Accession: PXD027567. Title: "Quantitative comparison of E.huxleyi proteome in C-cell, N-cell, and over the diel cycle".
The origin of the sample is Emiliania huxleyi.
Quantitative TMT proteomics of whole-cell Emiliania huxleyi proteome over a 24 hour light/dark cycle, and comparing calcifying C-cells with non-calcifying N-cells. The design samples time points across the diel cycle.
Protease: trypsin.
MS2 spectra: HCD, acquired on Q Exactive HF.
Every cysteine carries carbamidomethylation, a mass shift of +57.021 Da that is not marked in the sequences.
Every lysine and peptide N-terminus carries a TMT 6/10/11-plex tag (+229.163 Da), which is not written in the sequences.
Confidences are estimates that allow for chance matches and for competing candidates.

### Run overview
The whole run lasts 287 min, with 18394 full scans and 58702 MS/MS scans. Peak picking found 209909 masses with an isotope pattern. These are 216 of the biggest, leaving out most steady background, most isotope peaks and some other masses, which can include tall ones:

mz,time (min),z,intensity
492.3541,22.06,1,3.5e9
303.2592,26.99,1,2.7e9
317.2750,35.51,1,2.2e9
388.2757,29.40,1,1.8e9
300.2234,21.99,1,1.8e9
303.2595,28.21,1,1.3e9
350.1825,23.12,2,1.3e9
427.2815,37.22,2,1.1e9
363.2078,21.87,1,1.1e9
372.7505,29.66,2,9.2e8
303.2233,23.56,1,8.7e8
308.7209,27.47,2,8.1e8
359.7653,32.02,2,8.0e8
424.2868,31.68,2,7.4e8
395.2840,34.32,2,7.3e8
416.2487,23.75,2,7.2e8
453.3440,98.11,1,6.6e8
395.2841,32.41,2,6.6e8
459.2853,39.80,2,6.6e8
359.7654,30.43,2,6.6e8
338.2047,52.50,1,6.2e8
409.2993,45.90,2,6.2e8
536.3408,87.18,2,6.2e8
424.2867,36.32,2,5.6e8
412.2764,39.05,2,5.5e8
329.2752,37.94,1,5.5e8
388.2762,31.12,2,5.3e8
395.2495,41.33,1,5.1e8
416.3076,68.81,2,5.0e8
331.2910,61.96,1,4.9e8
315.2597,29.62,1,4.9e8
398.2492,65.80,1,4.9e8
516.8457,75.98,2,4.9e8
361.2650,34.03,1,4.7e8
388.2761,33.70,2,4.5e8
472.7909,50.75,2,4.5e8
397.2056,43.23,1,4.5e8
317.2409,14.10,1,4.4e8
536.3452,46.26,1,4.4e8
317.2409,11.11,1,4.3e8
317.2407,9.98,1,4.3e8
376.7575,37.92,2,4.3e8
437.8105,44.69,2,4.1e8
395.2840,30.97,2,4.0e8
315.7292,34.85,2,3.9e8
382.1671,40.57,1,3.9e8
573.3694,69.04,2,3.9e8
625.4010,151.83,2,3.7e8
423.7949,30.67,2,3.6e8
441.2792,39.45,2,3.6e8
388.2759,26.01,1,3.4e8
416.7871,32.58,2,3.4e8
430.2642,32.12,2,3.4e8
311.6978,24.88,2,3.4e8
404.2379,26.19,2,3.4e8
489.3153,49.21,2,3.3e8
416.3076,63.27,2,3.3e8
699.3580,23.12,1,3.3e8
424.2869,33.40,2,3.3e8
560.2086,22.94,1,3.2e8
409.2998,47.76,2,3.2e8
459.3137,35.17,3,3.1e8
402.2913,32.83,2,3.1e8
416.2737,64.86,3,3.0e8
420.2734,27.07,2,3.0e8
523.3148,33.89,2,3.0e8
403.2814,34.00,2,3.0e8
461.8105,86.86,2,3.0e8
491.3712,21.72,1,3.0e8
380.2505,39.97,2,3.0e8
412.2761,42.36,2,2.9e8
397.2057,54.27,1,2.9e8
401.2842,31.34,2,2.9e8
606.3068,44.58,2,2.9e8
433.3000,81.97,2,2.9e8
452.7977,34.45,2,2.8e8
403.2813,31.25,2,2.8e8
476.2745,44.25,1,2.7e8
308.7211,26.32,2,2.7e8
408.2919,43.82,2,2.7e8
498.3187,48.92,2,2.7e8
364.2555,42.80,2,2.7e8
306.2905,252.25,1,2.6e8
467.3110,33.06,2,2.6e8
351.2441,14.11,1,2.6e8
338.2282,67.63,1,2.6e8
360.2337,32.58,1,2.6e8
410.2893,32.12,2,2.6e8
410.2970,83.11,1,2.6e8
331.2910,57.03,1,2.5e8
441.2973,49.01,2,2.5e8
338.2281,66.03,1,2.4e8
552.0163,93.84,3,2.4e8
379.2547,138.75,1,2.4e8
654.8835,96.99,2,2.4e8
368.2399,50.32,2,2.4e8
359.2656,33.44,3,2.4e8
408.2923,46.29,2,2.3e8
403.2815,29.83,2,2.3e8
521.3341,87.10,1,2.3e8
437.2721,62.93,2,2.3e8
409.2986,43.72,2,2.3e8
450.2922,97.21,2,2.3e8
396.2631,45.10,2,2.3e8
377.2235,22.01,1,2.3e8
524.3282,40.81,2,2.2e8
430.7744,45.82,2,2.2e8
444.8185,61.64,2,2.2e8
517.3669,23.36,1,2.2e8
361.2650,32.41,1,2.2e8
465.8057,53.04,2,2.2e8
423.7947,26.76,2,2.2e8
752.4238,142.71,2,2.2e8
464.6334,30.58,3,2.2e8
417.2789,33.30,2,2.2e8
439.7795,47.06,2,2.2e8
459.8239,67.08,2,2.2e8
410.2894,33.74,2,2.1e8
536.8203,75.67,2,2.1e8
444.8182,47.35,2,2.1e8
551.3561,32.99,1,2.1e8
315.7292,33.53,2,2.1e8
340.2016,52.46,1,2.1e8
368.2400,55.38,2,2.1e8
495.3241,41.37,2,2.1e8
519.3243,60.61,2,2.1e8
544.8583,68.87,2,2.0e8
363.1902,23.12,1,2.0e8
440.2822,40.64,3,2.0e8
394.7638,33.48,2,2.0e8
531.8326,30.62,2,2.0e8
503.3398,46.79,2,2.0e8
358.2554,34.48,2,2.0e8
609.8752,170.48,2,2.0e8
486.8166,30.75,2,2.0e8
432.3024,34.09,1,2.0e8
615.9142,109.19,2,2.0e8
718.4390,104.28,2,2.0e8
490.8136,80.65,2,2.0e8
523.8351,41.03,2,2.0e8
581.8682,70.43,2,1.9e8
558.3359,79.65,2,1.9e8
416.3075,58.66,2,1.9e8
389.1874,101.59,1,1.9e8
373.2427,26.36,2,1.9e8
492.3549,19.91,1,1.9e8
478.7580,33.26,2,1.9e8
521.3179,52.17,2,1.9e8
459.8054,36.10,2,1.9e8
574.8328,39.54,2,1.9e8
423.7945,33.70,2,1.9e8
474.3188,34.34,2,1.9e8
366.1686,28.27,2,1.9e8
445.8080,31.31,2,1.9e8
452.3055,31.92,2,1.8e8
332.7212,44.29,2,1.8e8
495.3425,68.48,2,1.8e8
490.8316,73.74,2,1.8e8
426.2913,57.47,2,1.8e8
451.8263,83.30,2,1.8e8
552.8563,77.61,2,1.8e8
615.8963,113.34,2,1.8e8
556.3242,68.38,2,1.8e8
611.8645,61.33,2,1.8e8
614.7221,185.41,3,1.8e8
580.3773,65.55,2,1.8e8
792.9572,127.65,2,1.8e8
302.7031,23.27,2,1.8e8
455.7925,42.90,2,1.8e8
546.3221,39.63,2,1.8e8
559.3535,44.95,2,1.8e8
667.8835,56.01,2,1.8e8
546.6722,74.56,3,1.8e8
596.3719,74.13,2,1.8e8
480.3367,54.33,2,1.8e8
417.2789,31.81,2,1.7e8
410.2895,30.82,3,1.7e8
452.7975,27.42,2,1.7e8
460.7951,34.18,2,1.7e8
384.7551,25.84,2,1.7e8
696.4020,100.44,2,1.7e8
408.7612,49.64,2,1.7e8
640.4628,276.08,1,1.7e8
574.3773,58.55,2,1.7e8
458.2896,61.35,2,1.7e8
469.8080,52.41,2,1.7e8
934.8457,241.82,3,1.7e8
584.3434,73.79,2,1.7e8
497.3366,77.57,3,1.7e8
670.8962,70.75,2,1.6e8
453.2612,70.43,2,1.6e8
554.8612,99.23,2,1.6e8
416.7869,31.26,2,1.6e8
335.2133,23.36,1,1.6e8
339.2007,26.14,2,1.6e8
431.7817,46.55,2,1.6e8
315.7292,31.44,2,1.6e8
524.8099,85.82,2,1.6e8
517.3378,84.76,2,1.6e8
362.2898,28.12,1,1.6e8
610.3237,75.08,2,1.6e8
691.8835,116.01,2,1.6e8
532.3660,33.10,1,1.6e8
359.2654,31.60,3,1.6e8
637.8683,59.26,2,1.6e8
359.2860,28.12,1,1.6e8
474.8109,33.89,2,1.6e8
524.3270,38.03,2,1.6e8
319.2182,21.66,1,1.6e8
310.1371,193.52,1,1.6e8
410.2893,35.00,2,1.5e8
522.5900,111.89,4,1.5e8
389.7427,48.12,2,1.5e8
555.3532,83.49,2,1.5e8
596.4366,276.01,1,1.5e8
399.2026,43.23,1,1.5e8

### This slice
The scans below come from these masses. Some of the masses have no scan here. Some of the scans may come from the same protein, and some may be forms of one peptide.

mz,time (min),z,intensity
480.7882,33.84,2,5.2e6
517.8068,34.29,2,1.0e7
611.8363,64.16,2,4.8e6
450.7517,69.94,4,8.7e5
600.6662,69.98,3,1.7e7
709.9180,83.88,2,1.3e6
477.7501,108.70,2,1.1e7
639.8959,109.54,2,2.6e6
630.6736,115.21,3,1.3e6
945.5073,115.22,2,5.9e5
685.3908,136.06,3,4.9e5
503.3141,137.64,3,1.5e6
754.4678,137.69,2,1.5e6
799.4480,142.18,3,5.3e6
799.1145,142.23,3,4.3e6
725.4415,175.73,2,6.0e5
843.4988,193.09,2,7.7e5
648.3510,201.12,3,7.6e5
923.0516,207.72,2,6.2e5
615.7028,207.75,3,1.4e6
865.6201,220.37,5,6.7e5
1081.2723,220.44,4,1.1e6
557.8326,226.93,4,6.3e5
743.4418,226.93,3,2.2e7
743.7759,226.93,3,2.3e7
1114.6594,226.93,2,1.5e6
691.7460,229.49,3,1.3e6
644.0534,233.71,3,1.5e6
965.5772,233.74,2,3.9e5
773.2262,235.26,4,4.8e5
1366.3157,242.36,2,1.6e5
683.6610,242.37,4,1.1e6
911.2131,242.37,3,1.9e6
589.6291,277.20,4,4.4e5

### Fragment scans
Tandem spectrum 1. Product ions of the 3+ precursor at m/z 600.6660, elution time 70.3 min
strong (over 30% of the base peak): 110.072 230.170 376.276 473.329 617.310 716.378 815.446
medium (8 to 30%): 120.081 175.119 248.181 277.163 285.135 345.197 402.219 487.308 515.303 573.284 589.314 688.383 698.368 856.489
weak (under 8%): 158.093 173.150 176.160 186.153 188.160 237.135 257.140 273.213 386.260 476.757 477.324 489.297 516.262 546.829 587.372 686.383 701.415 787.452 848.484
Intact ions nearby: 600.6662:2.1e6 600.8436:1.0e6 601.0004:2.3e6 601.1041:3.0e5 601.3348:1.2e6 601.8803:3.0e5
Interpretation: DNGTVVHFNNPK
Confidence: almost certain
Could also be: none
Source protein: Nascent polypeptide-associated complex subunit beta (EMIHUDRAFT_438269, R1DCP8)
Fragment matches: H immonium (110.072) | F immonium (120.081) | whole tag (230.170) | internal VH (237.135) | internal HF-28 (257.140) | internal HF (285.135) | b1 (345.197) | y1 (376.276) | y2 (473.329) | b7^2+ (476.757) | b3 (516.262) | y3 (587.372) | a4 (589.314) | b4 (617.310) | a5 (688.383) | b5-18 (698.368) | y4 (701.415) | b5 (716.378) | a6 (787.452) | b6 (815.446) | y5 (848.484)

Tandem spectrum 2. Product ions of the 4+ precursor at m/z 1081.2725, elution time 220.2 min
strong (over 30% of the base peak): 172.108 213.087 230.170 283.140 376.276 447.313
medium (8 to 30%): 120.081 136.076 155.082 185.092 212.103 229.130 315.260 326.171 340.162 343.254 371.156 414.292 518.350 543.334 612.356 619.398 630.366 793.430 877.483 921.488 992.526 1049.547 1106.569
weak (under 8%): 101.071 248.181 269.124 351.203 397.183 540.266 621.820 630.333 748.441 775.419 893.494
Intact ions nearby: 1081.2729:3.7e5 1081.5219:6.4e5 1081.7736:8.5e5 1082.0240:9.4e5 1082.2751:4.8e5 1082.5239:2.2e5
Interpretation: IAESYQAGGPGQIPTGDAEDDEDVPDLVDNFEETAAK
Confidence: highly likely
Could also be: none
Source protein: Nascent polypeptide-associated complex subunit beta (EMIHUDRAFT_438269, R1DCP8)
Fragment matches: Q immonium (101.071) | F immonium (120.081) | Y immonium (136.076) | internal GP (155.082) | internal PD-28 (185.092) | internal GGP (212.103) | internal PD (213.087) | whole tag (230.170) | internal GGPG (269.124) | internal PGQ (283.140) | a1 (315.260) | internal PDL (326.171) | internal GPGQ (340.162) | b1 (343.254) | internal PTGD (371.156) | y1 (376.276) | b2 (414.292) | y2 (447.313) | y3 (518.350) | internal PDLVD (540.266) | b3 (543.334) | b4-18 (612.356) | y4 (619.398) | b4 (630.366) | y5 (748.441) | b5-18 (775.419) | b5 (793.430) | y6 (877.483) | a6 (893.494) | b6 (921.488) | b7 (992.526) | b8 (1049.547) | b9 (1106.569)

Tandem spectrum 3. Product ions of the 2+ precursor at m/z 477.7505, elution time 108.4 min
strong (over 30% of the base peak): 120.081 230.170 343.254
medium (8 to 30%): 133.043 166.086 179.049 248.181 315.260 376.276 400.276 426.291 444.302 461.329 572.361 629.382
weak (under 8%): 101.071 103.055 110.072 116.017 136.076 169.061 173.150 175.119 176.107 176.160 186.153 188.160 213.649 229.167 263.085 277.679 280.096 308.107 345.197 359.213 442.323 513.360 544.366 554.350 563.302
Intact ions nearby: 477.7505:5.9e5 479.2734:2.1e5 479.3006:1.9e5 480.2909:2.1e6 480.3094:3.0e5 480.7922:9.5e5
Interpretation: none found

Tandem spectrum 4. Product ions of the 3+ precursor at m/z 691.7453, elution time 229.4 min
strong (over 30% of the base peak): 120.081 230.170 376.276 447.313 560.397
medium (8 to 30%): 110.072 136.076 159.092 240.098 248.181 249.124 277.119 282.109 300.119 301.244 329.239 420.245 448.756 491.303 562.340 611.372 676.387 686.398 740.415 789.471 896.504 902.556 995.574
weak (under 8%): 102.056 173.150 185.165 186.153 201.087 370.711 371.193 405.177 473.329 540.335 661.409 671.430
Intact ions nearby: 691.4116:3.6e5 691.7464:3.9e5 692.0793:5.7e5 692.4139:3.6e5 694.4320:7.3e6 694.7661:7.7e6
Interpretation: VPNAEVGVFEQLLAK with an M+1 precursor
Confidence: almost certain
Could also be: none
Source protein: ABM domain-containing protein (EMIHUDRAFT_439420, R1E053)
Fragment matches: E immonium (102.056) | F immonium (120.081) | internal AE (201.087) | whole tag (230.170) | internal FE-28 (249.124) | internal FE (277.119) | a1 (301.244) | b1 (329.239) | internal EQL (371.193) | y1 (376.276) | internal FEQ (405.177) | y2 (447.313) | b3 (540.335) | y3 (560.397) | b4 (611.372) | b5 (740.415) | b7 (896.504) | b8 (995.574)

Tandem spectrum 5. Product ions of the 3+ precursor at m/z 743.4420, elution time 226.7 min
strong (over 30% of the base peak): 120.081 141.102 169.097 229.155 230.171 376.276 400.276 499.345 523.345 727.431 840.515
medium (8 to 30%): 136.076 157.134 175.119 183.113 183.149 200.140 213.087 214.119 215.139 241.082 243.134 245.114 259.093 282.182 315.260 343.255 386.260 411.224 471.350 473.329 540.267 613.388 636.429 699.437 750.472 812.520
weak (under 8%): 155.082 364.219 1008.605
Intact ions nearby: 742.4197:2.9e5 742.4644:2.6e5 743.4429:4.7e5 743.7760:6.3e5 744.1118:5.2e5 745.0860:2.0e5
Interpretation: LGVNNIPAIEEVNLFK
Confidence: almost certain
Could also be: none
Source protein: Nascent polypeptide-associated complex subunit beta (EMIHUDRAFT_438269, R1DCP8)
Fragment matches: F immonium (120.081) | internal PA-28 (141.102) | internal PA (169.097) | internal VN (214.119) | internal IE-28 (215.139) | whole tag (230.171) | internal EE-18 (241.082) | internal IE (243.134) | internal EE (259.093) | internal IPA (282.182) | a1 (315.260) | b1 (343.255) | y1 (376.276) | b2 (400.276) | internal PAIE (411.224) | a3 (471.350) | b3 (499.345) | y2 (523.345) | internal PAIEE (540.267) | b4 (613.388) | y3 (636.429) | a5 (699.437) | b5 (727.431) | y4 (750.472) | a6 (812.520) | b6 (840.515) | b8 (1008.605)

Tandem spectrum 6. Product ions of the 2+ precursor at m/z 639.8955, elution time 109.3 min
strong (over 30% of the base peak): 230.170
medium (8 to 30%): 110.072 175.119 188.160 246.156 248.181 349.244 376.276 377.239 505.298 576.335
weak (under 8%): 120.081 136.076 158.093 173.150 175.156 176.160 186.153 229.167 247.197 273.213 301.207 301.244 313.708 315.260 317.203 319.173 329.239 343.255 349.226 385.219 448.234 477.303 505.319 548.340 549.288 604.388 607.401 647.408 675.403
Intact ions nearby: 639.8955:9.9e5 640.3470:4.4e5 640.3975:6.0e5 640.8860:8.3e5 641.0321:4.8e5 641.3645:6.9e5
Interpretation: FQAVVEK
Confidence: almost certain
Could also be: none
Source protein: ABM domain-containing protein (EMIHUDRAFT_439420, R1E053)
Fragment matches: F immonium (120.081) | whole tag (230.170) | a1 (349.244) | y1 (376.276) | b1 (377.239) | a2 (477.303) | b2 (505.298) | y2 (505.319) | a3 (548.340) | b3 (576.335) | y3 (604.388) | a4 (647.408) | b4 (675.403)

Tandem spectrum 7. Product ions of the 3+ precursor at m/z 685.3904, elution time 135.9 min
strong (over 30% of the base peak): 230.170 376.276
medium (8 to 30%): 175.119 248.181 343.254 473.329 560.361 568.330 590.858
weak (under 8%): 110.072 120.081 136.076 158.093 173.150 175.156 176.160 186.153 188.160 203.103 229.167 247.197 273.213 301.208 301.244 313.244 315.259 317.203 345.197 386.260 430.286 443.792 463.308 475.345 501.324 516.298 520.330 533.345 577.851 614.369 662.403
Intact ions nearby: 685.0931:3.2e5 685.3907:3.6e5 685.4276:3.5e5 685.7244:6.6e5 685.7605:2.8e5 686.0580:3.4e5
Interpretation: SAQFKDPFDPSK
Confidence: highly likely
Could also be: none
Source protein: ABM domain-containing protein (EMIHUDRAFT_439420, R1E053)
Fragment matches: F immonium (120.081) | whole tag (230.170) | b1 (317.203) | y1 (376.276) | y2 (463.308) | b3 (516.298) | y3 (560.361) | b6^2+ (568.330)

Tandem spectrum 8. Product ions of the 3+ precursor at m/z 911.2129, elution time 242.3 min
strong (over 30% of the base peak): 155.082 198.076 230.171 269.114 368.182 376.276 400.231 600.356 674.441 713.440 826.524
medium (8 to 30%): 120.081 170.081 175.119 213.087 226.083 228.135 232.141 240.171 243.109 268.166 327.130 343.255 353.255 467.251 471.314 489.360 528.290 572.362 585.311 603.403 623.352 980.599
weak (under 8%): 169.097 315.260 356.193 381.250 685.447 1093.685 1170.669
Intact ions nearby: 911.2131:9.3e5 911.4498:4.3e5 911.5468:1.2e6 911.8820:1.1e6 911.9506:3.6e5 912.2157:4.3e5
Interpretation: LQELLPGIINQLGPDNLANLK
Confidence: almost certain
Could also be: none
Source protein: Nascent polypeptide-associated complex subunit beta (EMIHUDRAFT_438269, R1DCP8)
Fragment matches: whole tag (230.171) | internal LPG (268.166) | a1 (315.260) | internal PDN (327.130) | b1 (343.255) | internal INQ (356.193) | y1 (376.276) | internal LLPG (381.250) | b2 (471.314) | y2 (489.360) | a3 (572.362) | b3 (600.356) | y3 (603.403) | internal PGIINQ (623.352) | y4 (674.441) | a4 (685.447) | b4 (713.440) | b5 (826.524) | b7 (980.599) | b8 (1093.685) | y9 (1170.669)

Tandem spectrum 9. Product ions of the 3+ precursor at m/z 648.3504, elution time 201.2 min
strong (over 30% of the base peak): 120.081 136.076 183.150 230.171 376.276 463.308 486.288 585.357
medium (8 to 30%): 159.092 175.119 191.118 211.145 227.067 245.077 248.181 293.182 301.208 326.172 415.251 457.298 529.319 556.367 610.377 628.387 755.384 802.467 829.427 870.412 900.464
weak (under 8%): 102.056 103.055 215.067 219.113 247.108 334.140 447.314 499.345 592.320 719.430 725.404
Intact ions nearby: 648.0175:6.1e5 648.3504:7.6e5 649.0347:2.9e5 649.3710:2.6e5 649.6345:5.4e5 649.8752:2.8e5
Interpretation: ANAVEDAVFADFSK with an M+1 precursor
Confidence: almost certain
Could also be: none
Source protein: SMC hinge domain-containing protein (EMIHUDRAFT_451041, R1CCC2)
Fragment matches: E immonium (102.056) | F immonium (120.081) | internal FA-28 (191.118) | internal FA (219.113) | internal ED-18 (227.067) | whole tag (230.171) | internal ED (245.077) | b1 (301.208) | internal FAD (334.140) | y1 (376.276) | b2 (415.251) | y2 (463.308) | b3 (486.288) | b4 (585.357) | y3 (610.377) | y4 (725.404) | b6 (829.427) | b7 (900.464)

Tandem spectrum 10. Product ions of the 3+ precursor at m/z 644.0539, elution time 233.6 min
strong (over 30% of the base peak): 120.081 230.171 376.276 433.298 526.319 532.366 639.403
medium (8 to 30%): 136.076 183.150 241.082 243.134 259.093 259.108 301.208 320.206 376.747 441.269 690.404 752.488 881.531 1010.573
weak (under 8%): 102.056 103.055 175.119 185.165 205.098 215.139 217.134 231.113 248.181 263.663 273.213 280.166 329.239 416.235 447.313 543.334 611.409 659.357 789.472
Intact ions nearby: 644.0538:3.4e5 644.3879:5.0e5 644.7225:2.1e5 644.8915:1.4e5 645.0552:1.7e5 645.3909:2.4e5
Interpretation: APQLLEEFGAIVGK
Confidence: almost certain
Could also be: none
Source protein: ABM domain-containing protein (EMIHUDRAFT_439420, R1E053)
Fragment matches: E immonium (102.056) | F immonium (120.081) | internal FG (205.098) | internal LE-28 (215.139) | whole tag (230.171) | internal EE-18 (241.082) | internal LE (243.134) | internal EE (259.093) | a1 (273.213) | b1 (301.208) | y1 (376.276) | y2 (433.298) | b3 (526.319) | y3 (532.366) | a4 (611.409) | b4 (639.403) | b5 (752.488) | b6 (881.531) | b7 (1010.573)

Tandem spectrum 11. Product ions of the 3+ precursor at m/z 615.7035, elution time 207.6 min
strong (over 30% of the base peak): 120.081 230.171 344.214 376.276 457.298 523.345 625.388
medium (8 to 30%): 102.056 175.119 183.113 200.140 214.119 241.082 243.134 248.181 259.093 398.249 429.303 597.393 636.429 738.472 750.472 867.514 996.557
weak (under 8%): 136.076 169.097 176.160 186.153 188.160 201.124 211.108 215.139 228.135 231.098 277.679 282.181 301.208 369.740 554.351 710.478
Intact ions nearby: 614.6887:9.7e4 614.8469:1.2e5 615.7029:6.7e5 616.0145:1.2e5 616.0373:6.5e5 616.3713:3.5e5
Against scan 5, this peptide measures about 383.22 Da lighter. Shared peaks include that scan's y1, y2, y3 and y4. Moved by the same mass: scan 5's b5 to 344.214 (b1 here), b6 to 457.298 (b2 here), b8 to 625.388 (b4 here).
Interpretation: NIPAIEEVNLFK
Confidence: almost certain
Could also be: none
Source protein: Nascent polypeptide-associated complex subunit beta (EMIHUDRAFT_438269, R1DCP8)
Fragment matches: E immonium (102.056) | F immonium (120.081) | internal PA (169.097) | internal NL-28 (200.140) | internal VN (214.119) | internal IE-28 (215.139) | internal NL (228.135) | whole tag (230.171) | internal EE-28 (231.098) | internal EE-18 (241.082) | internal IE (243.134) | internal EE (259.093) | internal IPA (282.181) | b1 (344.214) | y1 (376.276) | a2 (429.303) | b2 (457.298) | y2 (523.345) | b3 (554.351) | a4 (597.393) | b4 (625.388) | y3 (636.429) | a5 (710.478) | b5 (738.472) | y4 (750.472) | b6 (867.514) | b7 (996.557)

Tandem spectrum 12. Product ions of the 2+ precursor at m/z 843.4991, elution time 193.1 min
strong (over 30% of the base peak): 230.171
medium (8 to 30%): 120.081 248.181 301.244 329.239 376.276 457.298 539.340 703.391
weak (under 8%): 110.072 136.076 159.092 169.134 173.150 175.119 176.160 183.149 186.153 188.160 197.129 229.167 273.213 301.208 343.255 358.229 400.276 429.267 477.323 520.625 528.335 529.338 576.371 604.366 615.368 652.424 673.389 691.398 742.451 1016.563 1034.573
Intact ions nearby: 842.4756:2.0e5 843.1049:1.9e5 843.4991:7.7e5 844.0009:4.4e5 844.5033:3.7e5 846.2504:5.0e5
Interpretation: VQFSLTEIYK
Confidence: almost certain
Could also be: none
Source protein: ABM domain-containing protein (EMIHUDRAFT_439420, R1E053)
Fragment matches: F immonium (120.081) | Y immonium (136.076) | whole tag (230.171) | a1 (301.244) | b1 (329.239) | y1 (376.276) | b2 (457.298) | y2 (539.340) | a3 (576.371) | b3 (604.366) | y3 (652.424) | b4-18 (673.389) | b4 (691.398) | b7-18 (1016.563) | b7 (1034.573)

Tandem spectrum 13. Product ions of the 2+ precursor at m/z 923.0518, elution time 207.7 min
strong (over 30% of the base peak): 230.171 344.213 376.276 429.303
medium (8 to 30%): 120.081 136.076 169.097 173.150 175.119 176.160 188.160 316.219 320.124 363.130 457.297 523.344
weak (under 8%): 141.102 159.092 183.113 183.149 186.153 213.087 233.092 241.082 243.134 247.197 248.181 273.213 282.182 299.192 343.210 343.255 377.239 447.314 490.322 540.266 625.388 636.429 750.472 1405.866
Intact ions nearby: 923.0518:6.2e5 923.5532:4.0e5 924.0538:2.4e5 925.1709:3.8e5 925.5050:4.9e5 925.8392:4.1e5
Same neutral mass as scan 11, in a different charge state and at about the same time. Shared peaks include scan 11's b1, b2, b4, y1, y2, y3 and y4.
Interpretation: NIPAIEEVNLFK
Confidence: almost certain
Could also be: none
Source protein: Nascent polypeptide-associated complex subunit beta (EMIHUDRAFT_438269, R1DCP8)
Fragment matches: F immonium (120.081) | internal PA-28 (141.102) | internal PA (169.097) | whole tag (230.171) | internal IE (243.134) | internal IPA (282.182) | a1 (316.219) | b1 (344.213) | y1 (376.276) | a2 (429.303) | b2 (457.297) | y2 (523.344) | internal PAIEE (540.266) | b4 (625.388) | y3 (636.429) | y4 (750.472)

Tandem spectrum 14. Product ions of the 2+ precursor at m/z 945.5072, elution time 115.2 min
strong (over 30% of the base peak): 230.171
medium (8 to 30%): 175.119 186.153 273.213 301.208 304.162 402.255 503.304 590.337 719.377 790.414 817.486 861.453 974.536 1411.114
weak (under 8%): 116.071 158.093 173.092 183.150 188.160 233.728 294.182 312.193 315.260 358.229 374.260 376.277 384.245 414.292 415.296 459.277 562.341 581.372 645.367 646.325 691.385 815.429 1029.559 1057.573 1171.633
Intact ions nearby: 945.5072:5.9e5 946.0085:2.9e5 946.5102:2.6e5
Interpretation: ATTSEAALTPLTAEER
Confidence: almost certain
Could also be: none
Source protein: EF-hand domain-containing protein (EMIHUDRAFT_115029, R1CUK7)
Fragment matches: y1-17 (158.093) | internal TA (173.092) | y1 (175.119) | whole tag (230.171) | a1 (273.213) | internal LTP-18 (294.182) | b1 (301.208) | y2 (304.162) | internal LTP (312.193) | a2 (374.260) | b2-18 (384.245) | b2 (402.255) | b3 (503.304) | a4 (562.341) | b4 (590.337) | a5 (691.385) | b5 (719.377) | b6 (790.414) | y7 (815.429) | b7 (861.453) | b8 (974.536) | y9 (1029.559) | b9-18 (1057.573) | y11 (1171.633)

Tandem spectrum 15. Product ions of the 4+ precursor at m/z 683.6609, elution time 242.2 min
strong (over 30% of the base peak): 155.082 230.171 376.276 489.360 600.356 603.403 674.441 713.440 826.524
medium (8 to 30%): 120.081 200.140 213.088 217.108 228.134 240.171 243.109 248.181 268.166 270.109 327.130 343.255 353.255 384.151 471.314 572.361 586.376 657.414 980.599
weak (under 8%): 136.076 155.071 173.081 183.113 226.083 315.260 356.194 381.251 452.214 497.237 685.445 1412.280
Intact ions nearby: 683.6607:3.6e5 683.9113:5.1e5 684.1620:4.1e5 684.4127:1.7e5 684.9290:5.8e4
The same neutral mass as scan 8, at another charge and at about the same time. The peaks in common include that scan's b3, b4, b5, b7, y1, y2, y3 and y4.
Interpretation: LQELLPGIINQLGPDNLANLK
Confidence: almost certain
Could also be: none
Source protein: Nascent polypeptide-associated complex subunit beta (EMIHUDRAFT_438269, R1DCP8)
Fragment matches: internal PG (155.082) | internal IN-28 (200.140) | internal PD (213.088) | internal IN (228.134) | whole tag (230.171) | internal NQ (243.109) | internal LPG (268.166) | internal GPD (270.109) | a1 (315.260) | internal PDN (327.130) | b1 (343.255) | internal INQ (356.194) | y1 (376.276) | internal LLPG (381.251) | internal GPDN (384.151) | b2 (471.314) | y2 (489.360) | a3 (572.361) | y3-17 (586.376) | b3 (600.356) | y3 (603.403) | y4-17 (657.414) | y4 (674.441) | a4 (685.445) | b4 (713.440) | b5 (826.524) | b7 (980.599)

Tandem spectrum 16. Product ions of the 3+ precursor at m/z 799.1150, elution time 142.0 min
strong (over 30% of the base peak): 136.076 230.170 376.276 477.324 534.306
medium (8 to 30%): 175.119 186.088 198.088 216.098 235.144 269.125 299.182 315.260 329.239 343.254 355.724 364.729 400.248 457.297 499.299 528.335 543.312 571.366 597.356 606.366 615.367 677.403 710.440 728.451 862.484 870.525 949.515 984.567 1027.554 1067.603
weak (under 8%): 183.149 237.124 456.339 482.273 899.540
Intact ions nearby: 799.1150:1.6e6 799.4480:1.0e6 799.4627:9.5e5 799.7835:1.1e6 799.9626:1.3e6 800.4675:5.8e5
Interpretation: VQASIAANTYVVSGQAETK
Confidence: almost certain
Could also be: none
Source protein: Nascent polypeptide-associated complex subunit beta (EMIHUDRAFT_438269, R1DCP8)
Fragment matches: Y immonium (136.076) | internal AN (186.088) | internal NT-18 (198.088) | internal NT (216.098) | whole tag (230.170) | b1 (329.239) | y1 (376.276) | b2 (457.297) | y2 (477.324) | b3 (528.335) | b4-18 (597.356) | y3 (606.366) | b4 (615.367) | y4 (677.403) | b5-18 (710.440) | b5 (728.451) | y6 (862.484) | b7 (870.525) | y7 (949.515) | b8 (984.567) | b9-18 (1067.603)

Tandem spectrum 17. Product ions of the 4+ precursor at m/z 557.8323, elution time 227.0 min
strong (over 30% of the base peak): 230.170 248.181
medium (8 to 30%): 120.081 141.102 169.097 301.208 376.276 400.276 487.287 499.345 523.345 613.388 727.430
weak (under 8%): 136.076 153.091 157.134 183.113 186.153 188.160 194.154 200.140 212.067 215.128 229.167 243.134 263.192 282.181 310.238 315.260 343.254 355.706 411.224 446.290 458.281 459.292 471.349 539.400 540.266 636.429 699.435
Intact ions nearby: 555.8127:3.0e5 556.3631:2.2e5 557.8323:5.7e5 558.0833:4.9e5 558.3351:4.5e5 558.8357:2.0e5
The same neutral mass as scan 5, in a different charge state and at about the same time. The peaks in common include scan 5's b1, b2, b3, b4, b5, y1, y2 and y3.
Interpretation: LGVNNIPAIEEVNLFK
Confidence: almost certain
Could also be: none
Source protein: Nascent polypeptide-associated complex subunit beta (EMIHUDRAFT_438269, R1DCP8)
Fragment matches: F immonium (120.081) | whole tag (230.170) | internal IPA (282.181) | a1 (315.260) | b1 (343.254) | y1 (376.276) | b2 (400.276) | internal PAIE (411.224) | a3 (471.349) | b3 (499.345) | y2 (523.345) | internal PAIEE (540.266) | b4 (613.388) | y3 (636.429) | a5 (699.435) | b5 (727.430)

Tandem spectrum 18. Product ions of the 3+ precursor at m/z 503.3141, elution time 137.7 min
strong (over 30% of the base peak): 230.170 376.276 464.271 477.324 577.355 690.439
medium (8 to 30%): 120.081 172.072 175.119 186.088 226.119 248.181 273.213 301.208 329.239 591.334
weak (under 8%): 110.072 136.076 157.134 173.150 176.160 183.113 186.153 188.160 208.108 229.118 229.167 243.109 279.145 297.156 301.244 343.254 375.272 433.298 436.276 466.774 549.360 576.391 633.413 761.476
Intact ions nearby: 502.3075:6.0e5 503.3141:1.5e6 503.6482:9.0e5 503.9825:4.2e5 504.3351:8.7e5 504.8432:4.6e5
Interpretation: AYLLANGVTK
Confidence: almost certain
Could also be: none
Source protein: EF-hand domain-containing protein (EMIHUDRAFT_115029, R1CUK7)
Fragment matches: Y immonium (136.076) | internal NG (172.072) | internal AN (186.088) | whole tag (230.170) | internal ANG (243.109) | a1 (273.213) | b1 (301.208) | y1 (376.276) | a2 (436.276) | b2 (464.271) | y2 (477.324) | a3 (549.360) | y3 (576.391) | b3 (577.355) | y4 (633.413) | b4 (690.439) | b5 (761.476)

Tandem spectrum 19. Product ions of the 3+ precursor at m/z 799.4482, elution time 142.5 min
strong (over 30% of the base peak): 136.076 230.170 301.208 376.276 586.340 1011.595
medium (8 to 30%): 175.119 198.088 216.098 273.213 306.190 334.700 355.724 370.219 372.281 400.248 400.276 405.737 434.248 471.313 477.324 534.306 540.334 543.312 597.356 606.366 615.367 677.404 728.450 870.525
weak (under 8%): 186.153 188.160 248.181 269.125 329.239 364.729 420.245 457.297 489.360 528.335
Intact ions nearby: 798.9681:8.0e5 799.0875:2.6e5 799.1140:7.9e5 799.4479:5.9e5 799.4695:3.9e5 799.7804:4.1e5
Interpretation: VQASIAANTYVVSGQAETK with an M+1 precursor
Confidence: almost certain
Could also be: none
Source protein: Nascent polypeptide-associated complex subunit beta (EMIHUDRAFT_438269, R1DCP8)
Fragment matches: Y immonium (136.076) | whole tag (230.170) | b1 (329.239) | y1 (376.276) | b2 (457.297) | y2 (477.324) | b3 (528.335) | b4-18 (597.356) | y3 (606.366) | b4 (615.367) | y4 (677.404) | b5 (728.450) | b7 (870.525)

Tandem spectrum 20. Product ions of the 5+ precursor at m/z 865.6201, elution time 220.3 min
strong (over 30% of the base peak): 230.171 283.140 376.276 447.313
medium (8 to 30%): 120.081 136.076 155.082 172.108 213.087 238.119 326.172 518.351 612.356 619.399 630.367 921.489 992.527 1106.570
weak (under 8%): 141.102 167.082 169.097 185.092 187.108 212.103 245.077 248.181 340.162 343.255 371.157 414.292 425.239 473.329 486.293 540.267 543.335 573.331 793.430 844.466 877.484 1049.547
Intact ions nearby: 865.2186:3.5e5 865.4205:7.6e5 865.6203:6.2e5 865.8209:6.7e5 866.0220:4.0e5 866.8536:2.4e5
Interpretation: IAESYQAGGPGQIPTGDAEDDEDVPDLVDNFEETAAK with an M+2 precursor
Confidence: highly likely
Could also be: none
Source protein: Nascent polypeptide-associated complex subunit beta (EMIHUDRAFT_438269, R1DCP8)
Fragment matches: F immonium (120.081) | Y immonium (136.076) | internal GP (155.082) | internal PD-28 (185.092) | internal GGP (212.103) | internal PD (213.087) | whole tag (230.171) | internal ED (245.077) | internal PGQ (283.140) | internal PDL (326.172) | internal GPGQ (340.162) | b1 (343.255) | internal PTGD (371.157) | y1 (376.276) | b2 (414.292) | internal VPDL (425.239) | y2 (447.313) | y3 (518.351) | internal PDLVD (540.267) | b3 (543.335) | b4-18 (612.356) | y4 (619.399) | b4 (630.367) | b5 (793.430) | y6 (877.484) | b6 (921.489) | b7 (992.527) | b8 (1049.547) | b9 (1106.570)

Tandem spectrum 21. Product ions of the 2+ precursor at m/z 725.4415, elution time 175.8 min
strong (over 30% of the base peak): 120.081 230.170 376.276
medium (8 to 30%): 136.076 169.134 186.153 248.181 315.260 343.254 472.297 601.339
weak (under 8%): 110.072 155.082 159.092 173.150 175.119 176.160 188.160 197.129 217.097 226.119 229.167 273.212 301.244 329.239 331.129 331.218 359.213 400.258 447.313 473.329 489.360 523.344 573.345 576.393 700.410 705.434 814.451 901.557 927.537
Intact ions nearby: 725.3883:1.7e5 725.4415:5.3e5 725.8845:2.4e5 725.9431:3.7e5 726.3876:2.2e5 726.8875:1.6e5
Compared with scan 11, the neutral mass is about 395.22 Da lighter. Recurring here: scan 11's y1 and y2. Shifted by that mass: that scan's b5 to 343.254 (b1 here), b6 to 472.297 (b2 here), b7 to 601.339 (b3 here).
Interpretation: IEEVNLFK
Confidence: almost certain
Could also be: none
Source protein: Nascent polypeptide-associated complex subunit beta (EMIHUDRAFT_438269, R1DCP8)
Fragment matches: F immonium (120.081) | whole tag (230.170) | a1 (315.260) | b1 (343.254) | y1 (376.276) | b2 (472.297) | y2 (523.344) | a3 (573.345) | b3 (601.339) | b4 (700.410) | b5 (814.451) | b6 (927.537)

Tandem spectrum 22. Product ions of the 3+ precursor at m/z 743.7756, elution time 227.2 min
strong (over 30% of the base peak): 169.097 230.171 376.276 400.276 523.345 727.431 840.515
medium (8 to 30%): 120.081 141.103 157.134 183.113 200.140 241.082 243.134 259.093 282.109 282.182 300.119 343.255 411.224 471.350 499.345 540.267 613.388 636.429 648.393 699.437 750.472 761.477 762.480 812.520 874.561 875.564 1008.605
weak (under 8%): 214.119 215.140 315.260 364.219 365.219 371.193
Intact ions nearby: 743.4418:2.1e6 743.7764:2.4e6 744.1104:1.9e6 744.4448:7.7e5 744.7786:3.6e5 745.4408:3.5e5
Interpretation: LGVNNIPAIEEVNLFK with an M+1 precursor
Confidence: almost certain
Could also be: none
Source protein: Nascent polypeptide-associated complex subunit beta (EMIHUDRAFT_438269, R1DCP8)
Fragment matches: F immonium (120.081) | internal PA-28 (141.103) | internal PA (169.097) | internal VN (214.119) | internal IE-28 (215.140) | whole tag (230.171) | internal EE-18 (241.082) | internal IE (243.134) | internal EE (259.093) | internal IPA (282.182) | a1 (315.260) | b1 (343.255) | y1 (376.276) | b2 (400.276) | internal PAIE (411.224) | a3 (471.350) | b3 (499.345) | y2 (523.345) | internal PAIEE (540.267) | b4 (613.388) | y3 (636.429) | a5 (699.437) | b5 (727.431) | y4 (750.472) | a6 (812.520) | b6 (840.515) | b8 (1008.605)

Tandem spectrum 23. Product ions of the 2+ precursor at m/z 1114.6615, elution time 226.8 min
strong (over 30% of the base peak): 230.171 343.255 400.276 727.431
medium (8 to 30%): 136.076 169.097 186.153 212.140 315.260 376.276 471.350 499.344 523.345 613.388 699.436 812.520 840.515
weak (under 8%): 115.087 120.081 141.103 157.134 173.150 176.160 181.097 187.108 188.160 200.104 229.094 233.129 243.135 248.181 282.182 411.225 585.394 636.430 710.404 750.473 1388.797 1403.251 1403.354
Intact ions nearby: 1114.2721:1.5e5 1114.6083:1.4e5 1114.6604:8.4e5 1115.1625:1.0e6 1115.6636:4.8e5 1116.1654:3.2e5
Same neutral mass as scan 5, in a different charge state and at about the same time. The peaks in common include that scan's b3, b4, b5, b6, y1, y2, y3 and y4.
Interpretation: LGVNNIPAIEEVNLFK
Confidence: almost certain
Could also be: none
Source protein: Nascent polypeptide-associated complex subunit beta (EMIHUDRAFT_438269, R1DCP8)
Fragment matches: F immonium (120.081) | internal PA-28 (141.103) | internal PA (169.097) | internal NN (229.094) | whole tag (230.171) | internal IE (243.135) | internal IPA (282.182) | a1 (315.260) | b1 (343.255) | y1 (376.276) | b2 (400.276) | internal PAIE (411.225) | a3 (471.350) | b3 (499.344) | y2 (523.345) | a4 (585.394) | b4 (613.388) | y3 (636.430) | a5 (699.436) | b5-17 (710.404) | b5 (727.431) | y4 (750.473) | a6 (812.520) | b6 (840.515) | y10 (1388.797)

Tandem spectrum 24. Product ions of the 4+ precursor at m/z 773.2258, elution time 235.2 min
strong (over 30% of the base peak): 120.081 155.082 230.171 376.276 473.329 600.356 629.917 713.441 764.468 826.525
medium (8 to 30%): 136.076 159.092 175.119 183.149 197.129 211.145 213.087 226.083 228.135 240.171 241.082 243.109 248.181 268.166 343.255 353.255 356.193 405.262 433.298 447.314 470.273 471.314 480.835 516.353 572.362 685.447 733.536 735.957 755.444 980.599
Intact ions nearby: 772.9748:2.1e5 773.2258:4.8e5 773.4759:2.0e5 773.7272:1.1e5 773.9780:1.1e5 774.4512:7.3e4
Interpretation: LQELLPGIINQLGPDNLANLKK with an M+1 precursor
Confidence: almost certain
Could also be: none
Source protein: Nascent polypeptide-associated complex subunit beta (EMIHUDRAFT_438269, R1DCP8)
Fragment matches: internal PG (155.082) | internal LP-28 (183.149) | internal LP (211.145) | internal PD (213.087) | internal IN (228.135) | whole tag (230.171) | internal NQ (243.109) | internal LPG (268.166) | b1 (343.255) | internal INQ (356.193) | y1 (376.276) | b2 (471.314) | y4^2+ (480.835) | y5^2+ (516.353) | a3 (572.362) | b3 (600.356) | y7^2+ (629.917) | a4 (685.447) | b4 (713.441) | y2 (733.536) | y9^2+ (735.957) | y10^2+ (764.468) | b5 (826.525) | b7 (980.599)

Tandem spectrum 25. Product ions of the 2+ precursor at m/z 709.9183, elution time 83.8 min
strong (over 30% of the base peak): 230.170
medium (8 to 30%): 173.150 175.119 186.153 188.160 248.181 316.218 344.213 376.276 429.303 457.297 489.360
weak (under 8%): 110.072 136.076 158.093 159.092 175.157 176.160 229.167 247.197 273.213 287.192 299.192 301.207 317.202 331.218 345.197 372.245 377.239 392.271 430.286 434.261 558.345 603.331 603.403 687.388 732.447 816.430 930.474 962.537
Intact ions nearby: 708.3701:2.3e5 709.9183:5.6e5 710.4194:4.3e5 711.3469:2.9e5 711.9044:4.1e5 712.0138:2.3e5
Interpretation: SAEALDNLK
Confidence: more likely than not
Could also be: none
Source protein: SMC hinge domain-containing protein (EMIHUDRAFT_451041, R1CCC2), if the peptide is right
Fragment matches: whole tag (230.170) | b1 (317.202) | y1 (376.276) | y2 (489.360) | y3 (603.403) | b6 (816.430) | b7 (930.474)

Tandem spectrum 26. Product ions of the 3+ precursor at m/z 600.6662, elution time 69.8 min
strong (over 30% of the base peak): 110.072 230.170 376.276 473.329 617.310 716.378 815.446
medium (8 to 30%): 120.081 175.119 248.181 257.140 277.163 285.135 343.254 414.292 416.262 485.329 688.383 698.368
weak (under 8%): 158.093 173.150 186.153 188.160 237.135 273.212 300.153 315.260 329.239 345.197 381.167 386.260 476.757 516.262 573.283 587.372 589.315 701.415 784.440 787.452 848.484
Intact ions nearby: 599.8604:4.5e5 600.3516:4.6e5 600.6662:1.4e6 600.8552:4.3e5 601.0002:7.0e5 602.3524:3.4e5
Same precursor as scan 1. Shared peaks include scan 1's b5, b6, b7^2+, y1, y2, y3, y4 and y5.
Interpretation: DNGTVVHFNNPK
Confidence: almost certain
Could also be: none
Source protein: Nascent polypeptide-associated complex subunit beta (EMIHUDRAFT_438269, R1DCP8)
Fragment matches: H immonium (110.072) | F immonium (120.081) | whole tag (230.170) | internal VH (237.135) | internal HF-28 (257.140) | internal HF (285.135) | b1 (345.197) | y1 (376.276) | y2 (473.329) | b7^2+ (476.757) | b3 (516.262) | y3 (587.372) | a4 (589.315) | b4 (617.310) | a5 (688.383) | b5-18 (698.368) | y4 (701.415) | b5 (716.378) | a6 (787.452) | b6 (815.446) | y5 (848.484)

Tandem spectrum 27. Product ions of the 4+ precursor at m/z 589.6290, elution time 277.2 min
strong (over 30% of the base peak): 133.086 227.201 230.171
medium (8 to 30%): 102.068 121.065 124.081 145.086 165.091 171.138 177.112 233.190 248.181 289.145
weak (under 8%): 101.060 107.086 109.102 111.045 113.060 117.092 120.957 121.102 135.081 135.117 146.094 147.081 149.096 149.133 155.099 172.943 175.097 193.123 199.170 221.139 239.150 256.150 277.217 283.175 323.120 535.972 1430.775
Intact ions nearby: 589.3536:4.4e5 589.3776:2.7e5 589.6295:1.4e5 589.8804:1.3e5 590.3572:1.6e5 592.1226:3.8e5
Interpretation: none found

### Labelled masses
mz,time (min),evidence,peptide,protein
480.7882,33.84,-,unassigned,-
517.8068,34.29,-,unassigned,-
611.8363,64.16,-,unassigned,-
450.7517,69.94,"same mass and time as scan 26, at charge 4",DNGTVVHFNNPK,Nascent polypeptide-associated complex subunit beta (R1DCP8)
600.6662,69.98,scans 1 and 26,DNGTVVHFNNPK,Nascent polypeptide-associated complex subunit beta (R1DCP8)
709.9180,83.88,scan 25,SAEALDNLK (uncertain),"SMC hinge domain-containing protein (R1CCC2), if the peptide is right"
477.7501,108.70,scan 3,unassigned,-
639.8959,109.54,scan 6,FQAVVEK,ABM domain-containing protein (R1E053)
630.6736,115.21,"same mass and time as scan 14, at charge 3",ATTSEAALTPLTAEER,EF-hand domain-containing protein (R1CUK7)
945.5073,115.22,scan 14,ATTSEAALTPLTAEER,EF-hand domain-containing protein (R1CUK7)
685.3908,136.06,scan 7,SAQFKDPFDPSK,ABM domain-containing protein (R1E053)
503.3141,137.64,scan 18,AYLLANGVTK,EF-hand domain-containing protein (R1CUK7)
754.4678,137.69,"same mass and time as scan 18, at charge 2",AYLLANGVTK,EF-hand domain-containing protein (R1CUK7)
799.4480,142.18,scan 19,VQASIAANTYVVSGQAETK with an M+1 precursor,Nascent polypeptide-associated complex subunit beta (R1DCP8)
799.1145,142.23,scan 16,VQASIAANTYVVSGQAETK,Nascent polypeptide-associated complex subunit beta (R1DCP8)
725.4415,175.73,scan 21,IEEVNLFK,Nascent polypeptide-associated complex subunit beta (R1DCP8)
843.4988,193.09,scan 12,VQFSLTEIYK,ABM domain-containing protein (R1E053)
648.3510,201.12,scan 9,ANAVEDAVFADFSK with an M+1 precursor,SMC hinge domain-containing protein (R1CCC2)
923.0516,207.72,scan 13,NIPAIEEVNLFK,Nascent polypeptide-associated complex subunit beta (R1DCP8)
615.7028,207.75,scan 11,NIPAIEEVNLFK,Nascent polypeptide-associated complex subunit beta (R1DCP8)
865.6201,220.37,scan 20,IAESYQAGGPGQIPTGDAEDDEDVPDLVDNFEETAAK with an M+2 precursor,Nascent polypeptide-associated complex subunit beta (R1DCP8)
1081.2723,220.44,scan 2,IAESYQAGGPGQIPTGDAEDDEDVPDLVDNFEETAAK,Nascent polypeptide-associated complex subunit beta (R1DCP8)
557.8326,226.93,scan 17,LGVNNIPAIEEVNLFK,Nascent polypeptide-associated complex subunit beta (R1DCP8)
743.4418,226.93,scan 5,LGVNNIPAIEEVNLFK,Nascent polypeptide-associated complex subunit beta (R1DCP8)
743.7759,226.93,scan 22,LGVNNIPAIEEVNLFK with an M+1 precursor,Nascent polypeptide-associated complex subunit beta (R1DCP8)
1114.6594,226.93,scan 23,LGVNNIPAIEEVNLFK,Nascent polypeptide-associated complex subunit beta (R1DCP8)
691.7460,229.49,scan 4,VPNAEVGVFEQLLAK with an M+1 precursor,ABM domain-containing protein (R1E053)
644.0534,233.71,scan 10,APQLLEEFGAIVGK,ABM domain-containing protein (R1E053)
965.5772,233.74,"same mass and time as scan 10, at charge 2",APQLLEEFGAIVGK,ABM domain-containing protein (R1E053)
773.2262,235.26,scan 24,LQELLPGIINQLGPDNLANLKK with an M+1 precursor,Nascent polypeptide-associated complex subunit beta (R1DCP8)
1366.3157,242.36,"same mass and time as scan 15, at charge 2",LQELLPGIINQLGPDNLANLK,Nascent polypeptide-associated complex subunit beta (R1DCP8)
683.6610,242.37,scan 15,LQELLPGIINQLGPDNLANLK,Nascent polypeptide-associated complex subunit beta (R1DCP8)
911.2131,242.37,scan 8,LQELLPGIINQLGPDNLANLK,Nascent polypeptide-associated complex subunit beta (R1DCP8)
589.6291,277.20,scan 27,unassigned,-

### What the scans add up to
- Scans 1, 2, 5, 8, 11, 13, 15, 16, 17, 19, 20, 21, 22, 23, 24 and 26: 8 peptides of Nascent polypeptide-associated complex subunit beta (EMIHUDRAFT_438269, R1DCP8). These scans cover residues 46-92 and 94-152 of its 152 residues.
- Scans 4, 6, 7, 10 and 12: 5 peptides of ABM domain-containing protein (EMIHUDRAFT_439420, R1E053). These scans cover residues 20-34, 92-105, 188-199, 205-214 and 236-242 of its 258 residues.
- Scans 14 and 18: 2 peptides of EF-hand domain-containing protein (EMIHUDRAFT_115029, R1CUK7). These scans cover residues 192-201 and 245-260 of its 362 residues.